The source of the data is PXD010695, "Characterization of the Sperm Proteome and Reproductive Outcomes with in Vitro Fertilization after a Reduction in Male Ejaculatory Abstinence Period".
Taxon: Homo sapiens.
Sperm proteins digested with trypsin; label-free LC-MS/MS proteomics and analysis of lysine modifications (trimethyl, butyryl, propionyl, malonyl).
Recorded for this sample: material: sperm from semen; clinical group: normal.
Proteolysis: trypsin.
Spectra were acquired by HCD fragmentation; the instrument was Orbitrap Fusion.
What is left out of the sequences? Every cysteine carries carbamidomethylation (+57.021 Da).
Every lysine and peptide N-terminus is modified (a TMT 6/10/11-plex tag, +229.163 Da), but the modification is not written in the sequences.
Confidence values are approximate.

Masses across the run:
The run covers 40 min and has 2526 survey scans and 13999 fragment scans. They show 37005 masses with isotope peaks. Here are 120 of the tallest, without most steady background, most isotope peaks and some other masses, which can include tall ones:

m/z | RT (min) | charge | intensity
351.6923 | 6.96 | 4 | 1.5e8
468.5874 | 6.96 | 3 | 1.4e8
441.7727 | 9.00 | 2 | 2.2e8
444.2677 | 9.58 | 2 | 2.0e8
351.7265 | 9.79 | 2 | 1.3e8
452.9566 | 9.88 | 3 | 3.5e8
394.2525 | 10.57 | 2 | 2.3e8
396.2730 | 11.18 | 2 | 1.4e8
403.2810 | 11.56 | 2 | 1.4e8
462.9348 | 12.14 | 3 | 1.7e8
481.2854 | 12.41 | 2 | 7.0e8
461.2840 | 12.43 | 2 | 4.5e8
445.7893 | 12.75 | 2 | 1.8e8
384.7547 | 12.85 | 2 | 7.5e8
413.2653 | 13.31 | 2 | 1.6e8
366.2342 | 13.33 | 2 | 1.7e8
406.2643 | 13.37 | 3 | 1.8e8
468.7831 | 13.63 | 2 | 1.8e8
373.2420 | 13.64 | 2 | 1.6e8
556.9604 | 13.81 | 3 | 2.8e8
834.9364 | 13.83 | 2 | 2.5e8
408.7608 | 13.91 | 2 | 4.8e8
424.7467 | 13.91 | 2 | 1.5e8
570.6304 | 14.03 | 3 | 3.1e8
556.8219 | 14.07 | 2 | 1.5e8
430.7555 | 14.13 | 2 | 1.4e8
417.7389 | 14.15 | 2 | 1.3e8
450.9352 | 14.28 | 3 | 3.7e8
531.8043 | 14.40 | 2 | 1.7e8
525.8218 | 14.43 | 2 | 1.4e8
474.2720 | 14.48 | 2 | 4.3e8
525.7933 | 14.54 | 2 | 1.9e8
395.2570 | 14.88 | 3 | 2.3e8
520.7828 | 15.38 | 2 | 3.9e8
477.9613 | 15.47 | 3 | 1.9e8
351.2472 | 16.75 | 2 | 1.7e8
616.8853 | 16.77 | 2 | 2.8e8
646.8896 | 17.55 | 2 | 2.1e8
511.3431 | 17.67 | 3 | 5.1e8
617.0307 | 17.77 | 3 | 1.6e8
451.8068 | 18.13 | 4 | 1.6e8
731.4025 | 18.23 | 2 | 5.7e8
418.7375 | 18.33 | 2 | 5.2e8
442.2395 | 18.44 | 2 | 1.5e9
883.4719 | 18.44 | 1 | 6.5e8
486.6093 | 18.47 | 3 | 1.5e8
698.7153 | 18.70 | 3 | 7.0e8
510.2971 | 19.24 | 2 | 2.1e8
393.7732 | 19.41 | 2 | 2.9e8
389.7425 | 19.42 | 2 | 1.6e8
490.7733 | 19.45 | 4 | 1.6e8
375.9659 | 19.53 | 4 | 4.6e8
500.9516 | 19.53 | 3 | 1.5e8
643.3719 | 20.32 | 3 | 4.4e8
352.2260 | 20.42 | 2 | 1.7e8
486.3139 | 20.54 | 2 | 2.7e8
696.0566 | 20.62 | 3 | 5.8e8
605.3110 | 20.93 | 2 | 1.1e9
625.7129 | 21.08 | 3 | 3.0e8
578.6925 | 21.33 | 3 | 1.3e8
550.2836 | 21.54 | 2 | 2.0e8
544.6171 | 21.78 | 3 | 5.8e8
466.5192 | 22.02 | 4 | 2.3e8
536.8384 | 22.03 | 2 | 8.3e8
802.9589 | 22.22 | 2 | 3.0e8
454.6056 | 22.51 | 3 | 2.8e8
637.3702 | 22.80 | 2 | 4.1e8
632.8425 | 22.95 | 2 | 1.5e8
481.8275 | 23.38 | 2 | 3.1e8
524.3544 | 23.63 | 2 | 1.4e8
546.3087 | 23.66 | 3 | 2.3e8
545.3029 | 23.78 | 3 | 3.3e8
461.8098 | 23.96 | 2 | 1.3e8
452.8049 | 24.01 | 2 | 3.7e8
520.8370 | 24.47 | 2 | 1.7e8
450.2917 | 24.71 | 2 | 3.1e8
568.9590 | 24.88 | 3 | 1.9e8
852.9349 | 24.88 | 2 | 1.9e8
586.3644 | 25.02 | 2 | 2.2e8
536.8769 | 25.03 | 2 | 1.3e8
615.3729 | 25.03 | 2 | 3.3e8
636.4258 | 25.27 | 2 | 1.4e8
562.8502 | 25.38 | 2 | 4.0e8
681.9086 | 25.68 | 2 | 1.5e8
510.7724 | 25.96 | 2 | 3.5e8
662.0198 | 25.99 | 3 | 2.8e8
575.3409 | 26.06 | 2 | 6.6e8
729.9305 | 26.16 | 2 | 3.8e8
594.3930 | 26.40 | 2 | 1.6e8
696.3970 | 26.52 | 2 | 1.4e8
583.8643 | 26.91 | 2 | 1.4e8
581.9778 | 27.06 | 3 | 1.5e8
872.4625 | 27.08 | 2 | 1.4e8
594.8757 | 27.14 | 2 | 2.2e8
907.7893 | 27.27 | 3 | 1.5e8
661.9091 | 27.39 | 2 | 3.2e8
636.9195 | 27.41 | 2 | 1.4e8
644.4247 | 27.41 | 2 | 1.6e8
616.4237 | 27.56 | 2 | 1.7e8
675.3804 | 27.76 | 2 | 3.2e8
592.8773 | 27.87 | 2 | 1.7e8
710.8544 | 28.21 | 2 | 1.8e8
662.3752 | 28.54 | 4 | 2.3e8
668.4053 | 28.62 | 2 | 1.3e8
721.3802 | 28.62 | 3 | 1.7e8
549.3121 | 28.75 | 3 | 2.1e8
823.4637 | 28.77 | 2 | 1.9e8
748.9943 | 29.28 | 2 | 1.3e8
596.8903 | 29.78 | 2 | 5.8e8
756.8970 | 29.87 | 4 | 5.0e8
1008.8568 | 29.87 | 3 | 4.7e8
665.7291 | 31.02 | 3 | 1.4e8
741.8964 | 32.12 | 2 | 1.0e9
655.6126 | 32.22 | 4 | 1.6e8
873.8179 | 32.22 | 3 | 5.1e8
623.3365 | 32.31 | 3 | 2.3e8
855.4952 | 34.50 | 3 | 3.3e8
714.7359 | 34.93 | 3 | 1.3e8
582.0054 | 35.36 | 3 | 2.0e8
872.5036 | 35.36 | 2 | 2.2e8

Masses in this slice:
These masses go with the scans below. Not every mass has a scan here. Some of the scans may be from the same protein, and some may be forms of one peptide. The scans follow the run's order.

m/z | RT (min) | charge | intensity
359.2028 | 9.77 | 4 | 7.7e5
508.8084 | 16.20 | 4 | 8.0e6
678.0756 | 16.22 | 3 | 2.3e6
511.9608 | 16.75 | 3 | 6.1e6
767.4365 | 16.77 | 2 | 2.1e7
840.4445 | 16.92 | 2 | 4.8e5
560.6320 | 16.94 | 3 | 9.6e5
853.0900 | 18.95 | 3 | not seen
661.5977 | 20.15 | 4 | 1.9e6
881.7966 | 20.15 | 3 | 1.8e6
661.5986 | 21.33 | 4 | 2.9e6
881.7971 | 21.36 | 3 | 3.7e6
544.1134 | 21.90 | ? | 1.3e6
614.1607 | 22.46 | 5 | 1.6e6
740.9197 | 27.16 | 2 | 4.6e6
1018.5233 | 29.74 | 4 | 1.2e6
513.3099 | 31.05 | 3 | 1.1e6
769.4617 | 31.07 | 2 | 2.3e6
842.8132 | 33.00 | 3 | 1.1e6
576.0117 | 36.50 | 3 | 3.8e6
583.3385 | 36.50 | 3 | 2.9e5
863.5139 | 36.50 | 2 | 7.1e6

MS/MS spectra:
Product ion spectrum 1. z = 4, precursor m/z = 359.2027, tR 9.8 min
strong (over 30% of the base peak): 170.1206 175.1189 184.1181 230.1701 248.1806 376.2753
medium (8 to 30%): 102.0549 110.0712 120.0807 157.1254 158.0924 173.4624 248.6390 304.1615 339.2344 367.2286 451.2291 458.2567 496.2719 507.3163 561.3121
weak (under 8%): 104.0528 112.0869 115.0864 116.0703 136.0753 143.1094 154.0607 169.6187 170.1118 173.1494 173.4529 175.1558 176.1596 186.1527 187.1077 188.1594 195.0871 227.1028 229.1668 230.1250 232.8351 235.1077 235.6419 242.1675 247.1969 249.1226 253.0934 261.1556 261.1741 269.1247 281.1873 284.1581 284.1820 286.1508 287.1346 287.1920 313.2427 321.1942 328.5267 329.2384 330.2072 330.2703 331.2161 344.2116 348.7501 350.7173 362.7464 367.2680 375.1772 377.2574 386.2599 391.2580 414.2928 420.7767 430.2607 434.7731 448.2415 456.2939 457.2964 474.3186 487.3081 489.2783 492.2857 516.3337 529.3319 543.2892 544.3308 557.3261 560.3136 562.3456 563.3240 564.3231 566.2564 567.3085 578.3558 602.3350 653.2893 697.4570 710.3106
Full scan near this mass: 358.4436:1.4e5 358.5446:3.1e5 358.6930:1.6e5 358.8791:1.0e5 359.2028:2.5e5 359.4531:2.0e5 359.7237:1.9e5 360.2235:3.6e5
Match: HKGSDFER
Estimated confidence: 0.99
Protein: Electron transfer flavoprotein-ubiquinone oxidoreductase, mitochondrial (ETFDH, Q16134)
Peak identities: 175.1189 y1, 304.1615 y2, 451.2291 y3, 566.2564 y4, 653.2893 y5, 710.3106 y6, 367.2286 b1, 184.1181 b1++, 362.7464 b2++, 242.1675 b2+++, 391.2580 b3++, 261.1741 b3+++, 434.7731 b4++, 492.2857 b5++, 328.5267 b5+++, 158.0924 y1-NH3, 286.1508 y2-H2O, 287.1346 y2-NH3, 339.2344 a1, 102.0549 immonium E, 110.0712 immonium H, 112.0869 immonium R-NH3, 120.0807 immonium F, 230.1701 tag ion

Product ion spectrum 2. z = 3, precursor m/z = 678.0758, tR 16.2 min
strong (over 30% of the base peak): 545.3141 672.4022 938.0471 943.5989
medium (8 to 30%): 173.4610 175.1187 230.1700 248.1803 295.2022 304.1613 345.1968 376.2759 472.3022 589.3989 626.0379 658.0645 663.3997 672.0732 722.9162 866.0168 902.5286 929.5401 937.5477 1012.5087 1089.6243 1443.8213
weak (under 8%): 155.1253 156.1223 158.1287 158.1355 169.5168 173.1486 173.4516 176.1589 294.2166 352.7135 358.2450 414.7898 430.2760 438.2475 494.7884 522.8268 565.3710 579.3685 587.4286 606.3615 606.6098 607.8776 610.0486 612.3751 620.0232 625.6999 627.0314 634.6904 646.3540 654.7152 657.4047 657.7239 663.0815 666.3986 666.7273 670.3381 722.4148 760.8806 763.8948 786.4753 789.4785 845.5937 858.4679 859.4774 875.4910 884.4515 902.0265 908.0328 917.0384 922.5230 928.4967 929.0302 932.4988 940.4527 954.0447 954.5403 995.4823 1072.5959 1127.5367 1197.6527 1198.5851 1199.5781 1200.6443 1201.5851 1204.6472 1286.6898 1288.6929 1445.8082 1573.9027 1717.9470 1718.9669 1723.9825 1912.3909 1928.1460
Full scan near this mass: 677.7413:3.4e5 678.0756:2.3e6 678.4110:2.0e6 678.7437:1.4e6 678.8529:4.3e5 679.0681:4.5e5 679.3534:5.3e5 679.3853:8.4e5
Match: KQLDTLGNDKGR
Estimated confidence: 0.99
Protein: Keratin, type II cytoskeletal 4 (KRT4, P19013) (or a close relative), a common contaminant
Peak identities: 175.1187 y1, 589.3989 y3, 295.2022 y3++, 352.7135 y4++, 875.4910 y6, 438.2475 y6++, 494.7884 y7++, 1089.6243 y8, 545.3141 y8++, 1204.6472 y9, 587.4286 b1, 294.2166 b1++, 358.2450 b2++, 414.7898 b3++, 943.5989 b4, 472.3022 b4++, 522.8268 b5++, 579.3685 b6++, 607.8776 b7++, 1443.8213 b9, 722.4148 b9++, 858.4679 y6-NH3, 1072.5959 y8-NH3, 672.0732 precursor-H2O+++, 672.4022 precursor-NH3+++, 230.1700 tag ion, 722.9162 b9++ 13C

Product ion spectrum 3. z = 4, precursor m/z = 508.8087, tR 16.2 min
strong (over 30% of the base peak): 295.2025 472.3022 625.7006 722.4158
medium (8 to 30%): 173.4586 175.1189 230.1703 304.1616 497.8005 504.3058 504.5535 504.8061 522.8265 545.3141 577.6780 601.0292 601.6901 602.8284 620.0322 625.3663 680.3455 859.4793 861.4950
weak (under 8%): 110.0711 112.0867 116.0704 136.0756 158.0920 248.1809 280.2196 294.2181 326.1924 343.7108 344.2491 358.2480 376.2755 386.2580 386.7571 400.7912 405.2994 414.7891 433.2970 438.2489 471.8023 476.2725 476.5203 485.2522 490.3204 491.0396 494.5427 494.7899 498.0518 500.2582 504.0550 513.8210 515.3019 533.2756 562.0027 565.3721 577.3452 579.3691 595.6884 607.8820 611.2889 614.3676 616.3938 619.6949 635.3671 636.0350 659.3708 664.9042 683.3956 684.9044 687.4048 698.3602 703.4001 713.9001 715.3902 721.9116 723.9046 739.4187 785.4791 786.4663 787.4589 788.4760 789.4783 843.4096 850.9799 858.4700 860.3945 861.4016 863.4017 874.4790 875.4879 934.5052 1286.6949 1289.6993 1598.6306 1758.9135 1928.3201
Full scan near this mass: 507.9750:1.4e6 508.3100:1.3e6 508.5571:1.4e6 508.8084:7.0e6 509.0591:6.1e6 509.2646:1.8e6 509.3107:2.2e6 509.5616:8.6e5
Same neutral mass as scan 2, at another charge and at about the same time. Recurring here: that scan's b7++, b9++, y1, y3++, y6, y6++, y7++ and y8++.
Match: KQLDTLGNDKGR
Estimated confidence: 0.99
Protein: Keratin, type II cytoskeletal 4 (KRT4, P19013) (or a close relative), a common contaminant
Peak identities: 175.1189 y1, 295.2025 y3++, 875.4879 y6, 438.2489 y6++, 494.7899 y7++, 545.3141 y8++, 602.8284 y9++, 659.3708 y10++, 294.2181 b1++, 358.2480 b2++, 414.7891 b3++, 472.3022 b4++, 522.8265 b5++, 579.3691 b6++, 607.8820 b7++, 664.9042 b8++, 722.4158 b9++, 601.0292 b10+++, 620.0322 b11+++, 158.0920 y1-NH3, 687.4048 y4-NH3, 343.7108 y4-H2O++, 858.4700 y6-NH3, 513.8210 b5-H2O++, 713.9001 b9-NH3++, 504.3058 precursor-H2O++++, 504.5535 precursor-NH3++++, 112.0867 immonium R-NH3, 230.1703 tag ion, 504.8061 precursor-NH3++++ 13C

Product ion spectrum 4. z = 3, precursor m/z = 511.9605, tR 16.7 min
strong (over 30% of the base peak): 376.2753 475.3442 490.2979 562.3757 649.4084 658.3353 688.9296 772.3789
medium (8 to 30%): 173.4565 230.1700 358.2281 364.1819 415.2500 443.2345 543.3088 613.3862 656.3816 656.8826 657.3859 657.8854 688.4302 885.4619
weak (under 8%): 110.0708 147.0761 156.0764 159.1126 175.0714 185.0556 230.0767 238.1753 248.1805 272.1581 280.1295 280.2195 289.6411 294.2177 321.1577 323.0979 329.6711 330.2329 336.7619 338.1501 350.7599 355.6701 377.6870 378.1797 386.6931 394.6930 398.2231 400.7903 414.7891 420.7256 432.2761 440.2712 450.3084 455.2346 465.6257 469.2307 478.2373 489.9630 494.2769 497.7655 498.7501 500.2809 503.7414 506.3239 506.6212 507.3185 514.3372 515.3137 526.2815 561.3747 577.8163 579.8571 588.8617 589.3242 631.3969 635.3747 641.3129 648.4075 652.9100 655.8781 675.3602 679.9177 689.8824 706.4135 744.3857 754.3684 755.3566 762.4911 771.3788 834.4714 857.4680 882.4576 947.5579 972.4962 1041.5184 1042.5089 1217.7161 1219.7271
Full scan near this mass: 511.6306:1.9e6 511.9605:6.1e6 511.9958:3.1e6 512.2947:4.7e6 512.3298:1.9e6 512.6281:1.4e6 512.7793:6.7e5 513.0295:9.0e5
Match: QGQDNLSSVK
Estimated confidence: 0.99
Protein: Endoplasmic reticulum resident protein 29 (ERP29, P30040)
Peak identities: 376.2753 y1, 475.3442 y2, 238.1753 y2++, 562.3757 y3, 649.4084 y4, 762.4911 y5, 358.2281 b1, 415.2500 b2, 543.3088 b3, 658.3353 b4, 772.3789 b5, 885.4619 b6, 972.4962 b7, 631.3969 y4-H2O, 398.2231 b2-NH3, 526.2815 b3-NH3, 641.3129 b4-NH3, 754.3684 b5-H2O, 755.3566 b5-NH3, 1041.5184 b8-H2O, 1042.5089 b8-NH3, 330.2329 a1, 515.3137 a3, 744.3857 a5, 857.4680 a6, 147.0761 internal SS-CO, 175.0714 internal SS, 230.0767 internal DN, 230.1700 tag ion
Likely also present: KLQAQMK/3 at m/z 512.00, with 507.3185 y2, 635.3747 y3, 706.4135 y4, 834.4714 y5, 947.5579 y6

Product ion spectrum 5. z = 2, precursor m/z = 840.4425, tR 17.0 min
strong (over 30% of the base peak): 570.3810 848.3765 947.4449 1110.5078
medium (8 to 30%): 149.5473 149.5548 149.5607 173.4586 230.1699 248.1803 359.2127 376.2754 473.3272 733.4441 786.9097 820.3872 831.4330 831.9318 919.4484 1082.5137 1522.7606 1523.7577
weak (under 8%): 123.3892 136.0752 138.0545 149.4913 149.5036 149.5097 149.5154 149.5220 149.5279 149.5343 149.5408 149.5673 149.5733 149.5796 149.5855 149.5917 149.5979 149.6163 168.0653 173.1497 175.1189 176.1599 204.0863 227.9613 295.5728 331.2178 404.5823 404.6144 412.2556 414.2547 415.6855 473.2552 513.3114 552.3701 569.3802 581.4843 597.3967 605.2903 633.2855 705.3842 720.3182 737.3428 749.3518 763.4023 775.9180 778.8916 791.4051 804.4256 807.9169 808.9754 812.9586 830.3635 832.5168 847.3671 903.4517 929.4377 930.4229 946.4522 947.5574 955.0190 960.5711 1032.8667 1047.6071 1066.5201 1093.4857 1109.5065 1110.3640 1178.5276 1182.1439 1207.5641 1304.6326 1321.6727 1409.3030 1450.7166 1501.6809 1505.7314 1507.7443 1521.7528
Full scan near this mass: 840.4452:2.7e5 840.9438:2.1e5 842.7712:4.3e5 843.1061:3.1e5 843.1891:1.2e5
Match: ENCSQVYPPK
Estimated confidence: 0.99
Protein: Cilia- and flagella-associated protein 206 (CFAP206, Q8IYR0)
Peak identities: 376.2754 y1, 473.3272 y2, 570.3810 y3, 733.4441 y4, 832.5168 y5, 960.5711 y6, 1047.6071 y7, 1321.6727 y9, 359.2127 b1, 473.2552 b2, 633.2855 b3, 720.3182 b4, 848.3765 b5, 947.4449 b6, 1110.5078 b7, 1207.5641 b8, 552.3701 y3-H2O, 830.3635 b5-H2O, 929.4377 b6-H2O, 930.4229 b6-NH3, 1093.4857 b7-NH3, 331.2178 a1, 605.2903 a3, 820.3872 a5, 919.4484 a6, 1082.5137 a7, 831.4330 precursor-H2O++, 831.9318 precursor-NH3++, 136.0752 immonium Y, 230.1699 tag ion

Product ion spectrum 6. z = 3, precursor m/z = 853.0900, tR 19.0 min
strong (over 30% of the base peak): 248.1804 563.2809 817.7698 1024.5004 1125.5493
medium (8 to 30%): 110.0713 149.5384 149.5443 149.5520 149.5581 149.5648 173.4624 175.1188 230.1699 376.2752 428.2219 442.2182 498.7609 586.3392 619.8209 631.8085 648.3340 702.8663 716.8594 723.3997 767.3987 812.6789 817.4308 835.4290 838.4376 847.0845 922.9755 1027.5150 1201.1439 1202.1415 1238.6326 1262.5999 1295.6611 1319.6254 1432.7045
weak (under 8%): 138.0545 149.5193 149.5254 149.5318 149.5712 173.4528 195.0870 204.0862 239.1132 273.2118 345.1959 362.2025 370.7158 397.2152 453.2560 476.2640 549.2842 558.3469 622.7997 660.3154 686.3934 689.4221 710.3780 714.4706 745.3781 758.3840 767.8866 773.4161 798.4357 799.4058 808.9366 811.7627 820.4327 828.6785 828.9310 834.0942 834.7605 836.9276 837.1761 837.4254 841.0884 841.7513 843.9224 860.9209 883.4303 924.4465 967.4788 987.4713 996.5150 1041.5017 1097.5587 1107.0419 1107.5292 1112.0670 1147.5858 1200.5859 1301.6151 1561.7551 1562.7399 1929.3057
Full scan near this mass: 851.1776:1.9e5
Match: DAGLHCLELGHTGEAGPHAMVR
Estimated confidence: 0.99
Protein: Phosphoribosylformylglycinamidine synthase (PFAS, O15067)
Peak identities: 175.1188 y1, 476.2640 y4, 710.3780 y6, 767.3987 y7, 838.4376 y8, 967.4788 y9, 1024.5004 y10, 1262.5999 y12, 631.8085 y12++, 1319.6254 y13, 660.3154 y13++, 1561.7551 y15, 1107.0419 y21++, 345.1959 b1, 586.3392 b4, 723.3997 b5, 362.2025 b5++, 883.4303 b6, 442.2182 b6++, 996.5150 b7, 498.7609 b7++, 1125.5493 b8, 563.2809 b8++, 1238.6326 b9, 619.8209 b9++, 1295.6611 b10, 648.3340 b10++, 1432.7045 b11, 716.8594 b11++, 924.4465 b16++, 1041.5017 b18++, 622.7997 y12-H2O++, 1301.6151 y13-H2O, 758.3840 b12-H2O++, 558.3469 a4, 1097.5587 a8, 847.0845 precursor-H2O+++, 195.0870 internal GH, 239.1132 internal HT, 110.0713 immonium H, 230.1699 tag ion

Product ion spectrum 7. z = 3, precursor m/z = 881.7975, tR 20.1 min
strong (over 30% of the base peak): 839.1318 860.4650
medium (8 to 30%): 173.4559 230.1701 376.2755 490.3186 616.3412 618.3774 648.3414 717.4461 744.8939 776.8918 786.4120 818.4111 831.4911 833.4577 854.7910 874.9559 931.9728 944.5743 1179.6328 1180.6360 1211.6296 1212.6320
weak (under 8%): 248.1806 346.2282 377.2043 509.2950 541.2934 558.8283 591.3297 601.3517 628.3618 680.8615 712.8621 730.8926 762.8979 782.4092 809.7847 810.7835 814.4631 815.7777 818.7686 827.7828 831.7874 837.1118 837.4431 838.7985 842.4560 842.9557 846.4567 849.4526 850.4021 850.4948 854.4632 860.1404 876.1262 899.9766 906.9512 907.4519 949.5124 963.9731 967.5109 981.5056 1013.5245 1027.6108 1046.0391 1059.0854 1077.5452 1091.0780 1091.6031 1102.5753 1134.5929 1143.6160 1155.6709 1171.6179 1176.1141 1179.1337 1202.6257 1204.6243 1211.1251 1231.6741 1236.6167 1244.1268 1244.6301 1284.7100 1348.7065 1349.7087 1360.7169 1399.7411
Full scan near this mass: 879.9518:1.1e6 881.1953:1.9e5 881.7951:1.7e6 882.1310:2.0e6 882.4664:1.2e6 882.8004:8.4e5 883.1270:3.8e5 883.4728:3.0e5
Match: M[Oxidation]SMKEVDEQM[Oxidation]LNVQNK
Estimated confidence: 0.90
Runners-up: MSM[Oxidation]KEVDEQM[Oxidation]LNVQNK - 0.05
Protein: Tubulin beta-4B chain (TUBB4B, P68371) (or a close relative)
Peak identities (top candidate): 376.2755 y1, 490.3186 y2, 618.3774 y3, 717.4461 y4, 831.4911 y5, 944.5743 y6, 1091.6031 y7, 1348.7065 y9, 377.2043 b1, 541.2934 b5++, 648.3414 b7++, 712.8621 b8++, 776.8918 b9++, 850.4021 b10++, 906.9512 b11++, 963.9731 b12++, 1077.5452 b14++, 601.3517 y3-NH3, 814.4631 y5-NH3, 1027.6108 y7-CH4SO, 1155.6709 y8-CH4SO, 1284.7100 y9-CH4SO, 1399.7411 y10-CH4SO, 1231.6741 b7-CH4SO, 1360.7169 b8-CH4SO, 860.4650 precursor-CH4SO+++, 876.1262 precursor-NH3+++, 230.1701 tag ion, 907.4519 b11++ 13C, 1349.7087 y9 13C

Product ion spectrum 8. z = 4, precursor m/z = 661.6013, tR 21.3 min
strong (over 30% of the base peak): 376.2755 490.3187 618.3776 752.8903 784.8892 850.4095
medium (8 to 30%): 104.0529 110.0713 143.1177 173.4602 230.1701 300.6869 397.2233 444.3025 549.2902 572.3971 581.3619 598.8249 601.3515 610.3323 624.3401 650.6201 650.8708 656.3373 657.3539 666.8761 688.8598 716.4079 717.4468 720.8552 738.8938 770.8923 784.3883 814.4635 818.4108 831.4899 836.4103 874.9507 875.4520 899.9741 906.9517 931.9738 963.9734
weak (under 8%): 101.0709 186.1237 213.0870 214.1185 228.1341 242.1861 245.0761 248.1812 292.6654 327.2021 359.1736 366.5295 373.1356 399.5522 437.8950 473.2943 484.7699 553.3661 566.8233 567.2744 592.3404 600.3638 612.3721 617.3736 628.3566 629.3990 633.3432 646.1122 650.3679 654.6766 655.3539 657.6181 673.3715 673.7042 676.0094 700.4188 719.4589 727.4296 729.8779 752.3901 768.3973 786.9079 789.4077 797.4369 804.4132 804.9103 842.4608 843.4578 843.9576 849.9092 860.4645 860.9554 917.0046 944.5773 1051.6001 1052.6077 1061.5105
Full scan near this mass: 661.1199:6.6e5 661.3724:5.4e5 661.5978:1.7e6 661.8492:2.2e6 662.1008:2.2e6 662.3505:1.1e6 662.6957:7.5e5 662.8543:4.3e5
Same neutral mass as scan 7, in a different charge state. A modification may sit on another residue here, which would move the fragments between the two sites. Shared peaks include scan 7's b11++, b12++, y1, y2, y3, y4, y5 and y6.
Match: M[Oxidation]SM[Oxidation]KEVDEQMLNVQNK
Estimated confidence: 0.99
Protein: Tubulin beta-4B chain (TUBB4B, P68371) (or a close relative)
Peak identities: 376.2755 y1, 490.3187 y2, 618.3776 y3, 717.4468 y4, 831.4899 y5, 944.5773 y6, 484.7699 b4++, 549.2902 b5++, 598.8249 b6++, 656.3373 b7++, 720.8552 b8++, 784.8892 b9++, 850.4095 b10++, 906.9517 b11++, 963.9734 b12++, 473.2943 y2-NH3, 600.3638 y3-H2O, 601.3515 y3-NH3, 700.4188 y4-NH3, 814.4635 y5-NH3, 186.1237 internal NV-CO, 214.1185 internal NV, 228.1341 internal LN, 245.0761 internal DE, 327.2021 internal LNV, 359.1736 internal MLN, 373.1356 internal DEQ, 101.0709 immonium Q, 104.0529 immonium M, 230.1701 tag ion

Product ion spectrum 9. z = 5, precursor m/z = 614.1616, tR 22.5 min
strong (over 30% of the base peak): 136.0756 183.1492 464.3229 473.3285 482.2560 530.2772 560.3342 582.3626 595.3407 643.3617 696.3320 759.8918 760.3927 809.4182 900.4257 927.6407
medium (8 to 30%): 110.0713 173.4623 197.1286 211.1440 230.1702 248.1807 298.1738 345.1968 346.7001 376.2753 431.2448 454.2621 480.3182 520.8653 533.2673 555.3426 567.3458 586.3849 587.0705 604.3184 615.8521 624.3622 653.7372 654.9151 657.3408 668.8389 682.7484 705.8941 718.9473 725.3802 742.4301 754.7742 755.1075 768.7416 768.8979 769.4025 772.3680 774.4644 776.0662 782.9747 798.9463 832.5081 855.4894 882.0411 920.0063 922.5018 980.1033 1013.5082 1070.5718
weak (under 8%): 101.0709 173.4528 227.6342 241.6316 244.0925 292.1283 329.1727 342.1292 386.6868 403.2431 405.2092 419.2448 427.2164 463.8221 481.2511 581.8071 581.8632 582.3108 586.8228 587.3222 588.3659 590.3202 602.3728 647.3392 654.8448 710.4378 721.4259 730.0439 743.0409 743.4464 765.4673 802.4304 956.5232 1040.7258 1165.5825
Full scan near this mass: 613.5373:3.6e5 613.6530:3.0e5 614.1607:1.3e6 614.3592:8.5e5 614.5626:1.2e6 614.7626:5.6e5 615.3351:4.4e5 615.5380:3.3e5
Match: DHIPITDSPVVVQQHMLPPKK
Estimated confidence: 0.98
Protein: Nuclear pore complex protein Nup155 (NUP155, O75694)
Peak identities: 376.2753 y1, 927.6407 y4, 464.3229 y4++, 1040.7258 y5, 520.8653 y5++, 586.3849 y6++, 654.9151 y7++, 718.9473 y8++, 782.9747 y9++, 832.5081 y10++, 555.3426 y10+++, 882.0411 y11++, 588.3659 y11+++, 980.1033 y13++, 653.7372 y13+++, 682.7484 y14+++, 754.7742 y16+++, 345.1968 b1, 482.2560 b2, 241.6316 b2++, 595.3407 b3, 298.1738 b3++, 346.7001 b4++, 403.2431 b5++, 1070.5718 b17++, 710.4378 y8-NH3++, 774.4644 y9-NH3++, 454.2621 a2, 567.3458 a3, 427.2164 internal PITD, 101.0709 immonium Q, 110.0713 immonium H, 230.1702 tag ion, 755.1075 y16+++ 13C

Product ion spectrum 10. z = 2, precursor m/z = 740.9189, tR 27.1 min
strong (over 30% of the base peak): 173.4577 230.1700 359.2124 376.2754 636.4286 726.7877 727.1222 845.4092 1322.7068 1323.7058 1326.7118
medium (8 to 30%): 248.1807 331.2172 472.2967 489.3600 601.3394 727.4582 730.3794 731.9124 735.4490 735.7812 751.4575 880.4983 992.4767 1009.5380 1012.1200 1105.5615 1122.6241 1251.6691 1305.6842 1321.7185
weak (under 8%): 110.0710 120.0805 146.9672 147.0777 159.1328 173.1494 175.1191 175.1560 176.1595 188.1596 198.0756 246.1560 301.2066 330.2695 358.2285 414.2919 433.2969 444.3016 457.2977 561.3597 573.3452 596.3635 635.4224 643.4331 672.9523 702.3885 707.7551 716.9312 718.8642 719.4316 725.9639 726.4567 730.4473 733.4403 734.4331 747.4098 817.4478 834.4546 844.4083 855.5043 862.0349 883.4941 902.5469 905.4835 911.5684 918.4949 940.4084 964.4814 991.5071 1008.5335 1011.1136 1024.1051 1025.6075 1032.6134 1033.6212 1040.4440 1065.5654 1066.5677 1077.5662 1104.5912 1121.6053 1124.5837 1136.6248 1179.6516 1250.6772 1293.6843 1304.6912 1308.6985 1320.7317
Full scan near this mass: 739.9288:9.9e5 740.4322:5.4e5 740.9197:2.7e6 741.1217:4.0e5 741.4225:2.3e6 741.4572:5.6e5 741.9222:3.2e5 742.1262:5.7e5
Match: ELEEDFIK
Estimated confidence: 0.99
Protein: Coactosin-like protein (COTL1, Q14019)
Peak identities: 376.2754 y1, 489.3600 y2, 636.4286 y3, 751.4575 y4, 880.4983 y5, 1009.5380 y6, 1122.6241 y7, 359.2124 b1, 472.2967 b2, 601.3394 b3, 730.3794 b4, 845.4092 b5, 992.4767 b6, 1105.5615 b7, 733.4403 y4-H2O, 734.4331 y4-NH3, 331.2172 a1, 444.3016 a2, 573.3452 a3, 702.3885 a4, 964.4814 a6, 1077.5662 a7, 731.9124 precursor-H2O++, 120.0805 immonium F, 230.1700 tag ion

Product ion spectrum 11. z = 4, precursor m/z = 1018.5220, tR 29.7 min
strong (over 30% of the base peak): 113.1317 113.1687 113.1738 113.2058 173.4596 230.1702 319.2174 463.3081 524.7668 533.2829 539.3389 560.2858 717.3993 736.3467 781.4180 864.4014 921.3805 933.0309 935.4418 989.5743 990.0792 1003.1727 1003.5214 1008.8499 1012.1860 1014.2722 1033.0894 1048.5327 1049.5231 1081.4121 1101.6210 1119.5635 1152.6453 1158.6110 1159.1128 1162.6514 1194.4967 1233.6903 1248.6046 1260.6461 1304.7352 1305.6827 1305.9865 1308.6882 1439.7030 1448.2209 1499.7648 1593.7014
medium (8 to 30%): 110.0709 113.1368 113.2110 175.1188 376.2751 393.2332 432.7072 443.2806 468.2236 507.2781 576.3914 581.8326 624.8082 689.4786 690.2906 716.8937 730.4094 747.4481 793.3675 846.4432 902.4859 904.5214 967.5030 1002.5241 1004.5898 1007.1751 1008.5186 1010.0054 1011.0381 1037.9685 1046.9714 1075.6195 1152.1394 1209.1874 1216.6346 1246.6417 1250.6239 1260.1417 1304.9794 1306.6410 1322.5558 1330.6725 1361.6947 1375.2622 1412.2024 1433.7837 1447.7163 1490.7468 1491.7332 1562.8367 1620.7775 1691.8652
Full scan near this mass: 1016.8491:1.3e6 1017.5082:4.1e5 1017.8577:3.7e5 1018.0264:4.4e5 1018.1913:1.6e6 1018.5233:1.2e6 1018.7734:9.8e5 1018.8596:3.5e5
Match: EAESCDCLQGFQLTHSLGGGTGSGM[Dioxidation]GTLLISKIR
Estimated confidence: 0.20
Runners-up: EAESCDCLQGFQLTHSLGGGTGSGM[Dioxidation]GTLLLSKIR - 0.20
Protein: Tubulin beta-4B chain (TUBB4B, P68371) (or a close relative), if the peptide is right
Peak identities (top candidate): 175.1188 y1, 990.0792 y18++, 1152.6453 y21++, 1209.1874 y22++, 1375.2622 y25++, 921.3805 b6, 1081.4121 b7, 1194.4967 b8, 1322.5558 b9, 1046.9714 b16++, 1037.9685 b16-H2O++, 1014.2722 precursor-NH3++++, 110.0709 immonium H, 230.1702 tag ion

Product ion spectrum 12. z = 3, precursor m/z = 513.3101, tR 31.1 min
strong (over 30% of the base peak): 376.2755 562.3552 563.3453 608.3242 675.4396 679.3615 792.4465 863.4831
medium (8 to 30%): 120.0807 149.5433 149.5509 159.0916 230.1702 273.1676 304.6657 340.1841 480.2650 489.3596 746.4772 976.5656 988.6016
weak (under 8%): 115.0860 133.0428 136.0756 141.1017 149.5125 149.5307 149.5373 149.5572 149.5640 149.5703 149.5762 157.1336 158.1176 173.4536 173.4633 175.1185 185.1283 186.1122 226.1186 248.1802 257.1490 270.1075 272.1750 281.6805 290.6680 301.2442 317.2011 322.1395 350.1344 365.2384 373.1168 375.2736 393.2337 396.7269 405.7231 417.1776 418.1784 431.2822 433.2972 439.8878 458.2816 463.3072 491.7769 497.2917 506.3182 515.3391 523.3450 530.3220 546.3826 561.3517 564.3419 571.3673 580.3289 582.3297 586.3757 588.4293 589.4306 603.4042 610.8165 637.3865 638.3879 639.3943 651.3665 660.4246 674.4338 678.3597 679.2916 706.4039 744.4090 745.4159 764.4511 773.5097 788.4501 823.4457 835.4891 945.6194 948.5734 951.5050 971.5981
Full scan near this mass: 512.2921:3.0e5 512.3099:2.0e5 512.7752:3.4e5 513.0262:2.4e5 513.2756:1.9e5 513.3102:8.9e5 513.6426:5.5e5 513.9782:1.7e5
Match: SYQALALWK
Estimated confidence: 0.99
Protein: Nuclear pore complex protein Nup155 (NUP155, O75694)
Peak identities: 376.2755 y1, 562.3552 y2, 281.6805 y2++, 675.4396 y3, 746.4772 y4, 317.2011 b1, 480.2650 b2, 608.3242 b3, 679.3615 b4, 792.4465 b5, 863.4831 b6, 976.5656 b7, 273.1676 y2-NH3++, 580.3289 a3, 651.3665 a4, 764.4511 a5, 835.4891 a6, 948.5734 a7, 157.1336 internal AL-CO, 185.1283 internal AL, 136.0756 immonium Y, 159.0916 immonium W, 230.1702 tag ion

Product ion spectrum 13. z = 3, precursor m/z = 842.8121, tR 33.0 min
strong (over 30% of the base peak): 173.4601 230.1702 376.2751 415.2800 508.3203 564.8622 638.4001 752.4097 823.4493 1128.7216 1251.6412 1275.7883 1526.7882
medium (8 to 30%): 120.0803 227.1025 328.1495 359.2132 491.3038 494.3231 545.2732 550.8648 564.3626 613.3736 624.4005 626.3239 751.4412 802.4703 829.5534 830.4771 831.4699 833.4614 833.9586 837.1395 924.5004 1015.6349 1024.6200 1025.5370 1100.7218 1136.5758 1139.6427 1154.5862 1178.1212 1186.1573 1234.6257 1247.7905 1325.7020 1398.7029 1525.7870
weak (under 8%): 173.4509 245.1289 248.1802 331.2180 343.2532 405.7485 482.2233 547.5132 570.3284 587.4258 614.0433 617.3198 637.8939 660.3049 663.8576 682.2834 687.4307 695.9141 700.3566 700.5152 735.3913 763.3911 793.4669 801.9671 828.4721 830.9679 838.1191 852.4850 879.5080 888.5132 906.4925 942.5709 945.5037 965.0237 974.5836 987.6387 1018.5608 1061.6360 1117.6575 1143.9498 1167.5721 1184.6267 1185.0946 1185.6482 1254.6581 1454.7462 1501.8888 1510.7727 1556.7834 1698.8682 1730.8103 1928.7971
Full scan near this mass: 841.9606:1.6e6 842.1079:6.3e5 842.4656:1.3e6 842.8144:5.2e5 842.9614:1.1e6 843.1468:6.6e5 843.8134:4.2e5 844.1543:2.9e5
Match: KLEWLFPETTANFDK
Estimated confidence: 0.99
Protein: Cilia- and flagella-associated protein 206 (CFAP206, Q8IYR0)
Peak identities: 376.2751 y1, 491.3038 y2, 752.4097 y4, 823.4493 y5, 924.5004 y6, 1025.5370 y7, 1154.5862 y8, 1251.6412 y9, 626.3239 y9++, 1398.7029 y10, 587.4258 b1, 700.5152 b2, 829.5534 b3, 415.2800 b3++, 1015.6349 b4, 508.3203 b4++, 1128.7216 b5, 564.8622 b5++, 1275.7883 b6, 638.4001 b6++, 1501.8888 b8, 751.4412 b8++, 801.9671 b9++, 852.4850 b10++, 1018.5608 b13++, 735.3913 y4-NH3, 906.4925 y6-H2O, 1136.5758 y8-H2O, 1234.6257 y9-NH3, 617.3198 y9-H2O++, 793.4669 b9-NH3++, 879.5080 b11-NH3++, 987.6387 a4, 1100.7218 a5, 1247.7905 a6, 837.1395 precursor-NH3+++, 227.1025 internal PE, 245.1289 internal FP, 328.1495 internal PET, 120.0803 immonium F, 230.1702 tag ion, 802.4703 b9++ 13C

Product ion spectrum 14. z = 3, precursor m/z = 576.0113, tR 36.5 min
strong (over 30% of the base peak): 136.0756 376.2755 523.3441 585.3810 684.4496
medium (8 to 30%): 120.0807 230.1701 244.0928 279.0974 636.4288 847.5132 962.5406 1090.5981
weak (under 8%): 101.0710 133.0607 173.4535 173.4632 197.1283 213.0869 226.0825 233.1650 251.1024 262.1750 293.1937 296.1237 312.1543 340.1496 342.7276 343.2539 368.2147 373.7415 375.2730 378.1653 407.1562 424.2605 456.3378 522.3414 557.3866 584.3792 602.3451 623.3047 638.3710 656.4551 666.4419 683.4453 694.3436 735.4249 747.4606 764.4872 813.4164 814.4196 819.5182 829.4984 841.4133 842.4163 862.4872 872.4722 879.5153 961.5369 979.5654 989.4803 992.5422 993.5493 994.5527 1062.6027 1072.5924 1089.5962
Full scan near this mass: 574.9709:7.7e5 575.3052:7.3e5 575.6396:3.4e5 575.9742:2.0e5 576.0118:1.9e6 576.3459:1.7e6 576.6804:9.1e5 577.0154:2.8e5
Match: LLEVYDQLFK
Estimated confidence: 0.99
Protein: Nuclear pore complex protein Nup155 (NUP155, O75694)
Peak identities: 376.2755 y1, 523.3441 y2, 262.1750 y2++, 636.4288 y3, 764.4872 y4, 879.5153 y5, 343.2539 b1, 456.3378 b2, 585.3810 b3, 684.4496 b4, 847.5132 b5, 962.5406 b6, 1090.5981 b7, 747.4606 y4-NH3, 862.4872 y5-NH3, 666.4419 b4-H2O, 829.4984 b5-H2O, 1072.5924 b7-H2O, 557.3866 a3, 656.4551 a4, 819.5182 a5, 1062.6027 a7, 244.0928 internal DQ, 251.1024 internal YD-CO, 279.0974 internal YD, 378.1653 internal VYD, 407.1562 internal YDQ, 101.0710 immonium Q, 120.0807 immonium F, 136.0756 immonium Y, 230.1701 tag ion
Likely also present: FMDAFFPDFK/3 at m/z 574.97, with 623.3047 b3, 638.3710 y3, 694.3436 b4, 735.4249 y4, 841.4133 b5

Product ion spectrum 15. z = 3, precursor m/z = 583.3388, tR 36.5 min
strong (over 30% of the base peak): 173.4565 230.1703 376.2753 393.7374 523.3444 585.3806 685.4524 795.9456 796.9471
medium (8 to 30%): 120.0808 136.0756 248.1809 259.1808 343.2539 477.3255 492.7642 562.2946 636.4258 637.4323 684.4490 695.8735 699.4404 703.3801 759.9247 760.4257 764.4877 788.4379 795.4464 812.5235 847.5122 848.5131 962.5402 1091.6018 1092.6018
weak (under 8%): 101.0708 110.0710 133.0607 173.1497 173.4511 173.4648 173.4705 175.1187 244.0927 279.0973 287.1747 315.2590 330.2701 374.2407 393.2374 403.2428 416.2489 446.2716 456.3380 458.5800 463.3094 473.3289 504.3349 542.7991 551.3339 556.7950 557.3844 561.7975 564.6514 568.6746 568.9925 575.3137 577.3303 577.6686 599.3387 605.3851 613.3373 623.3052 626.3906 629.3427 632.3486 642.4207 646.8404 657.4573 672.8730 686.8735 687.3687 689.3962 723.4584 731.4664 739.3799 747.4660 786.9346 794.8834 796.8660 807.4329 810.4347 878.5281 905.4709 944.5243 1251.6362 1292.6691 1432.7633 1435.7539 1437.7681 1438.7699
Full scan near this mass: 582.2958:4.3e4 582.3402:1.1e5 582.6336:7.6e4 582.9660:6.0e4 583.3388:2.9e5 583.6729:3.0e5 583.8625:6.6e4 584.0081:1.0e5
Against scan 14, the neutral mass is about 21.98 Da heavier. The peaks in common include scan 14's b2, b3, b4, b5, y1, y2, y3 and y4.
Match: LLEVYDQLFK with a sodium ion in place of a proton (+21.982 Da) (unlocalised)
Estimated confidence: 0.90
Protein: Nuclear pore complex protein Nup155 (NUP155, O75694)
Peak identities: 376.2753 y1, 523.3444 y2, 636.4258 y3, 764.4877 y4, 1292.6691 y8, 646.8404 y8++, 703.3801 y9++, 343.2539 b1, 456.3380 b2, 585.3806 b3, 684.4490 b4, 847.5122 b5, 747.4660 y4-NH3, 315.2590 a1, 557.3844 a3, 577.3303 precursor-H2O+++, 577.6686 precursor-NH3+++, 101.0708 immonium Q, 120.0808 immonium F, 136.0756 immonium Y, 230.1703 tag ion

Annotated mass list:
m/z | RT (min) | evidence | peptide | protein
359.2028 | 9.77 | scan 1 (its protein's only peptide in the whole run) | HKGSDFER | ETFDH (rests on one peptide)
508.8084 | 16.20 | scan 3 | KQLDTLGNDKGR | KRT4 (or a close relative), a contaminant
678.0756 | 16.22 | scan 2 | KQLDTLGNDKGR | KRT4 (or a close relative), a contaminant
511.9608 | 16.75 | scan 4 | QGQDNLSSVK | ERP29
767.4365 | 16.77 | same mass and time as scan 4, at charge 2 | QGQDNLSSVK | ERP29
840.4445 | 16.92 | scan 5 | ENCSQVYPPK | CFAP206
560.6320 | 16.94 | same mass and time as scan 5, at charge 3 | ENCSQVYPPK | CFAP206
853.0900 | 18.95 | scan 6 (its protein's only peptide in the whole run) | DAGLHCLELGHTGEAGPHAMVR | PFAS (rests on one peptide)
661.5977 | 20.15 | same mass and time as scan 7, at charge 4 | M[Oxidation]SMKEVDEQM[Oxidation]LNVQNK (site uncertain) | TUBB4B (or a close relative)
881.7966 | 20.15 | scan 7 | M[Oxidation]SMKEVDEQM[Oxidation]LNVQNK (site uncertain) | TUBB4B (or a close relative)
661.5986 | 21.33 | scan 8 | M[Oxidation]SM[Oxidation]KEVDEQMLNVQNK | TUBB4B (or a close relative)
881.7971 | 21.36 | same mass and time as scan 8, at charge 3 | M[Oxidation]SM[Oxidation]KEVDEQMLNVQNK | TUBB4B (or a close relative)
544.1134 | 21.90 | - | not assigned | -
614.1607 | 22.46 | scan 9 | DHIPITDSPVVVQQHMLPPKK | NUP155
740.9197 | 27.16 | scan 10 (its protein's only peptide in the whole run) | ELEEDFIK | COTL1 (rests on one peptide)
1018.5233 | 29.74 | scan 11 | EAESCDCLQGFQLTHSLGGGTGSGM[Dioxidation]GTLLISKIR (only a guess) | TUBB4B (or a close relative), if the peptide is right
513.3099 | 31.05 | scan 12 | SYQALALWK | NUP155
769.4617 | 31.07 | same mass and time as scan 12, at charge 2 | SYQALALWK | NUP155
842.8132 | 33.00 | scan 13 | KLEWLFPETTANFDK | CFAP206
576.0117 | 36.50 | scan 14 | LLEVYDQLFK | NUP155
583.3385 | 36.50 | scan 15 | LLEVYDQLFK, carrying a sodium ion in place of a proton (+21.982 Da) at an undetermined site | NUP155
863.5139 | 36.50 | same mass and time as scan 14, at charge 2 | LLEVYDQLFK | NUP155

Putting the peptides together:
- Scans 5 and 13: 2 peptides of Cilia- and flagella-associated protein 206 (CFAP206, Q8IYR0). These scans cover residues 397-411 and 567-576 of its 622 residues.
- Scans 9, 12, 14 and 15: 3 peptides of Nuclear pore complex protein Nup155 (NUP155, O75694). These scans cover residues 479-499, 788-796 and 1299-1308 of its 1391 residues.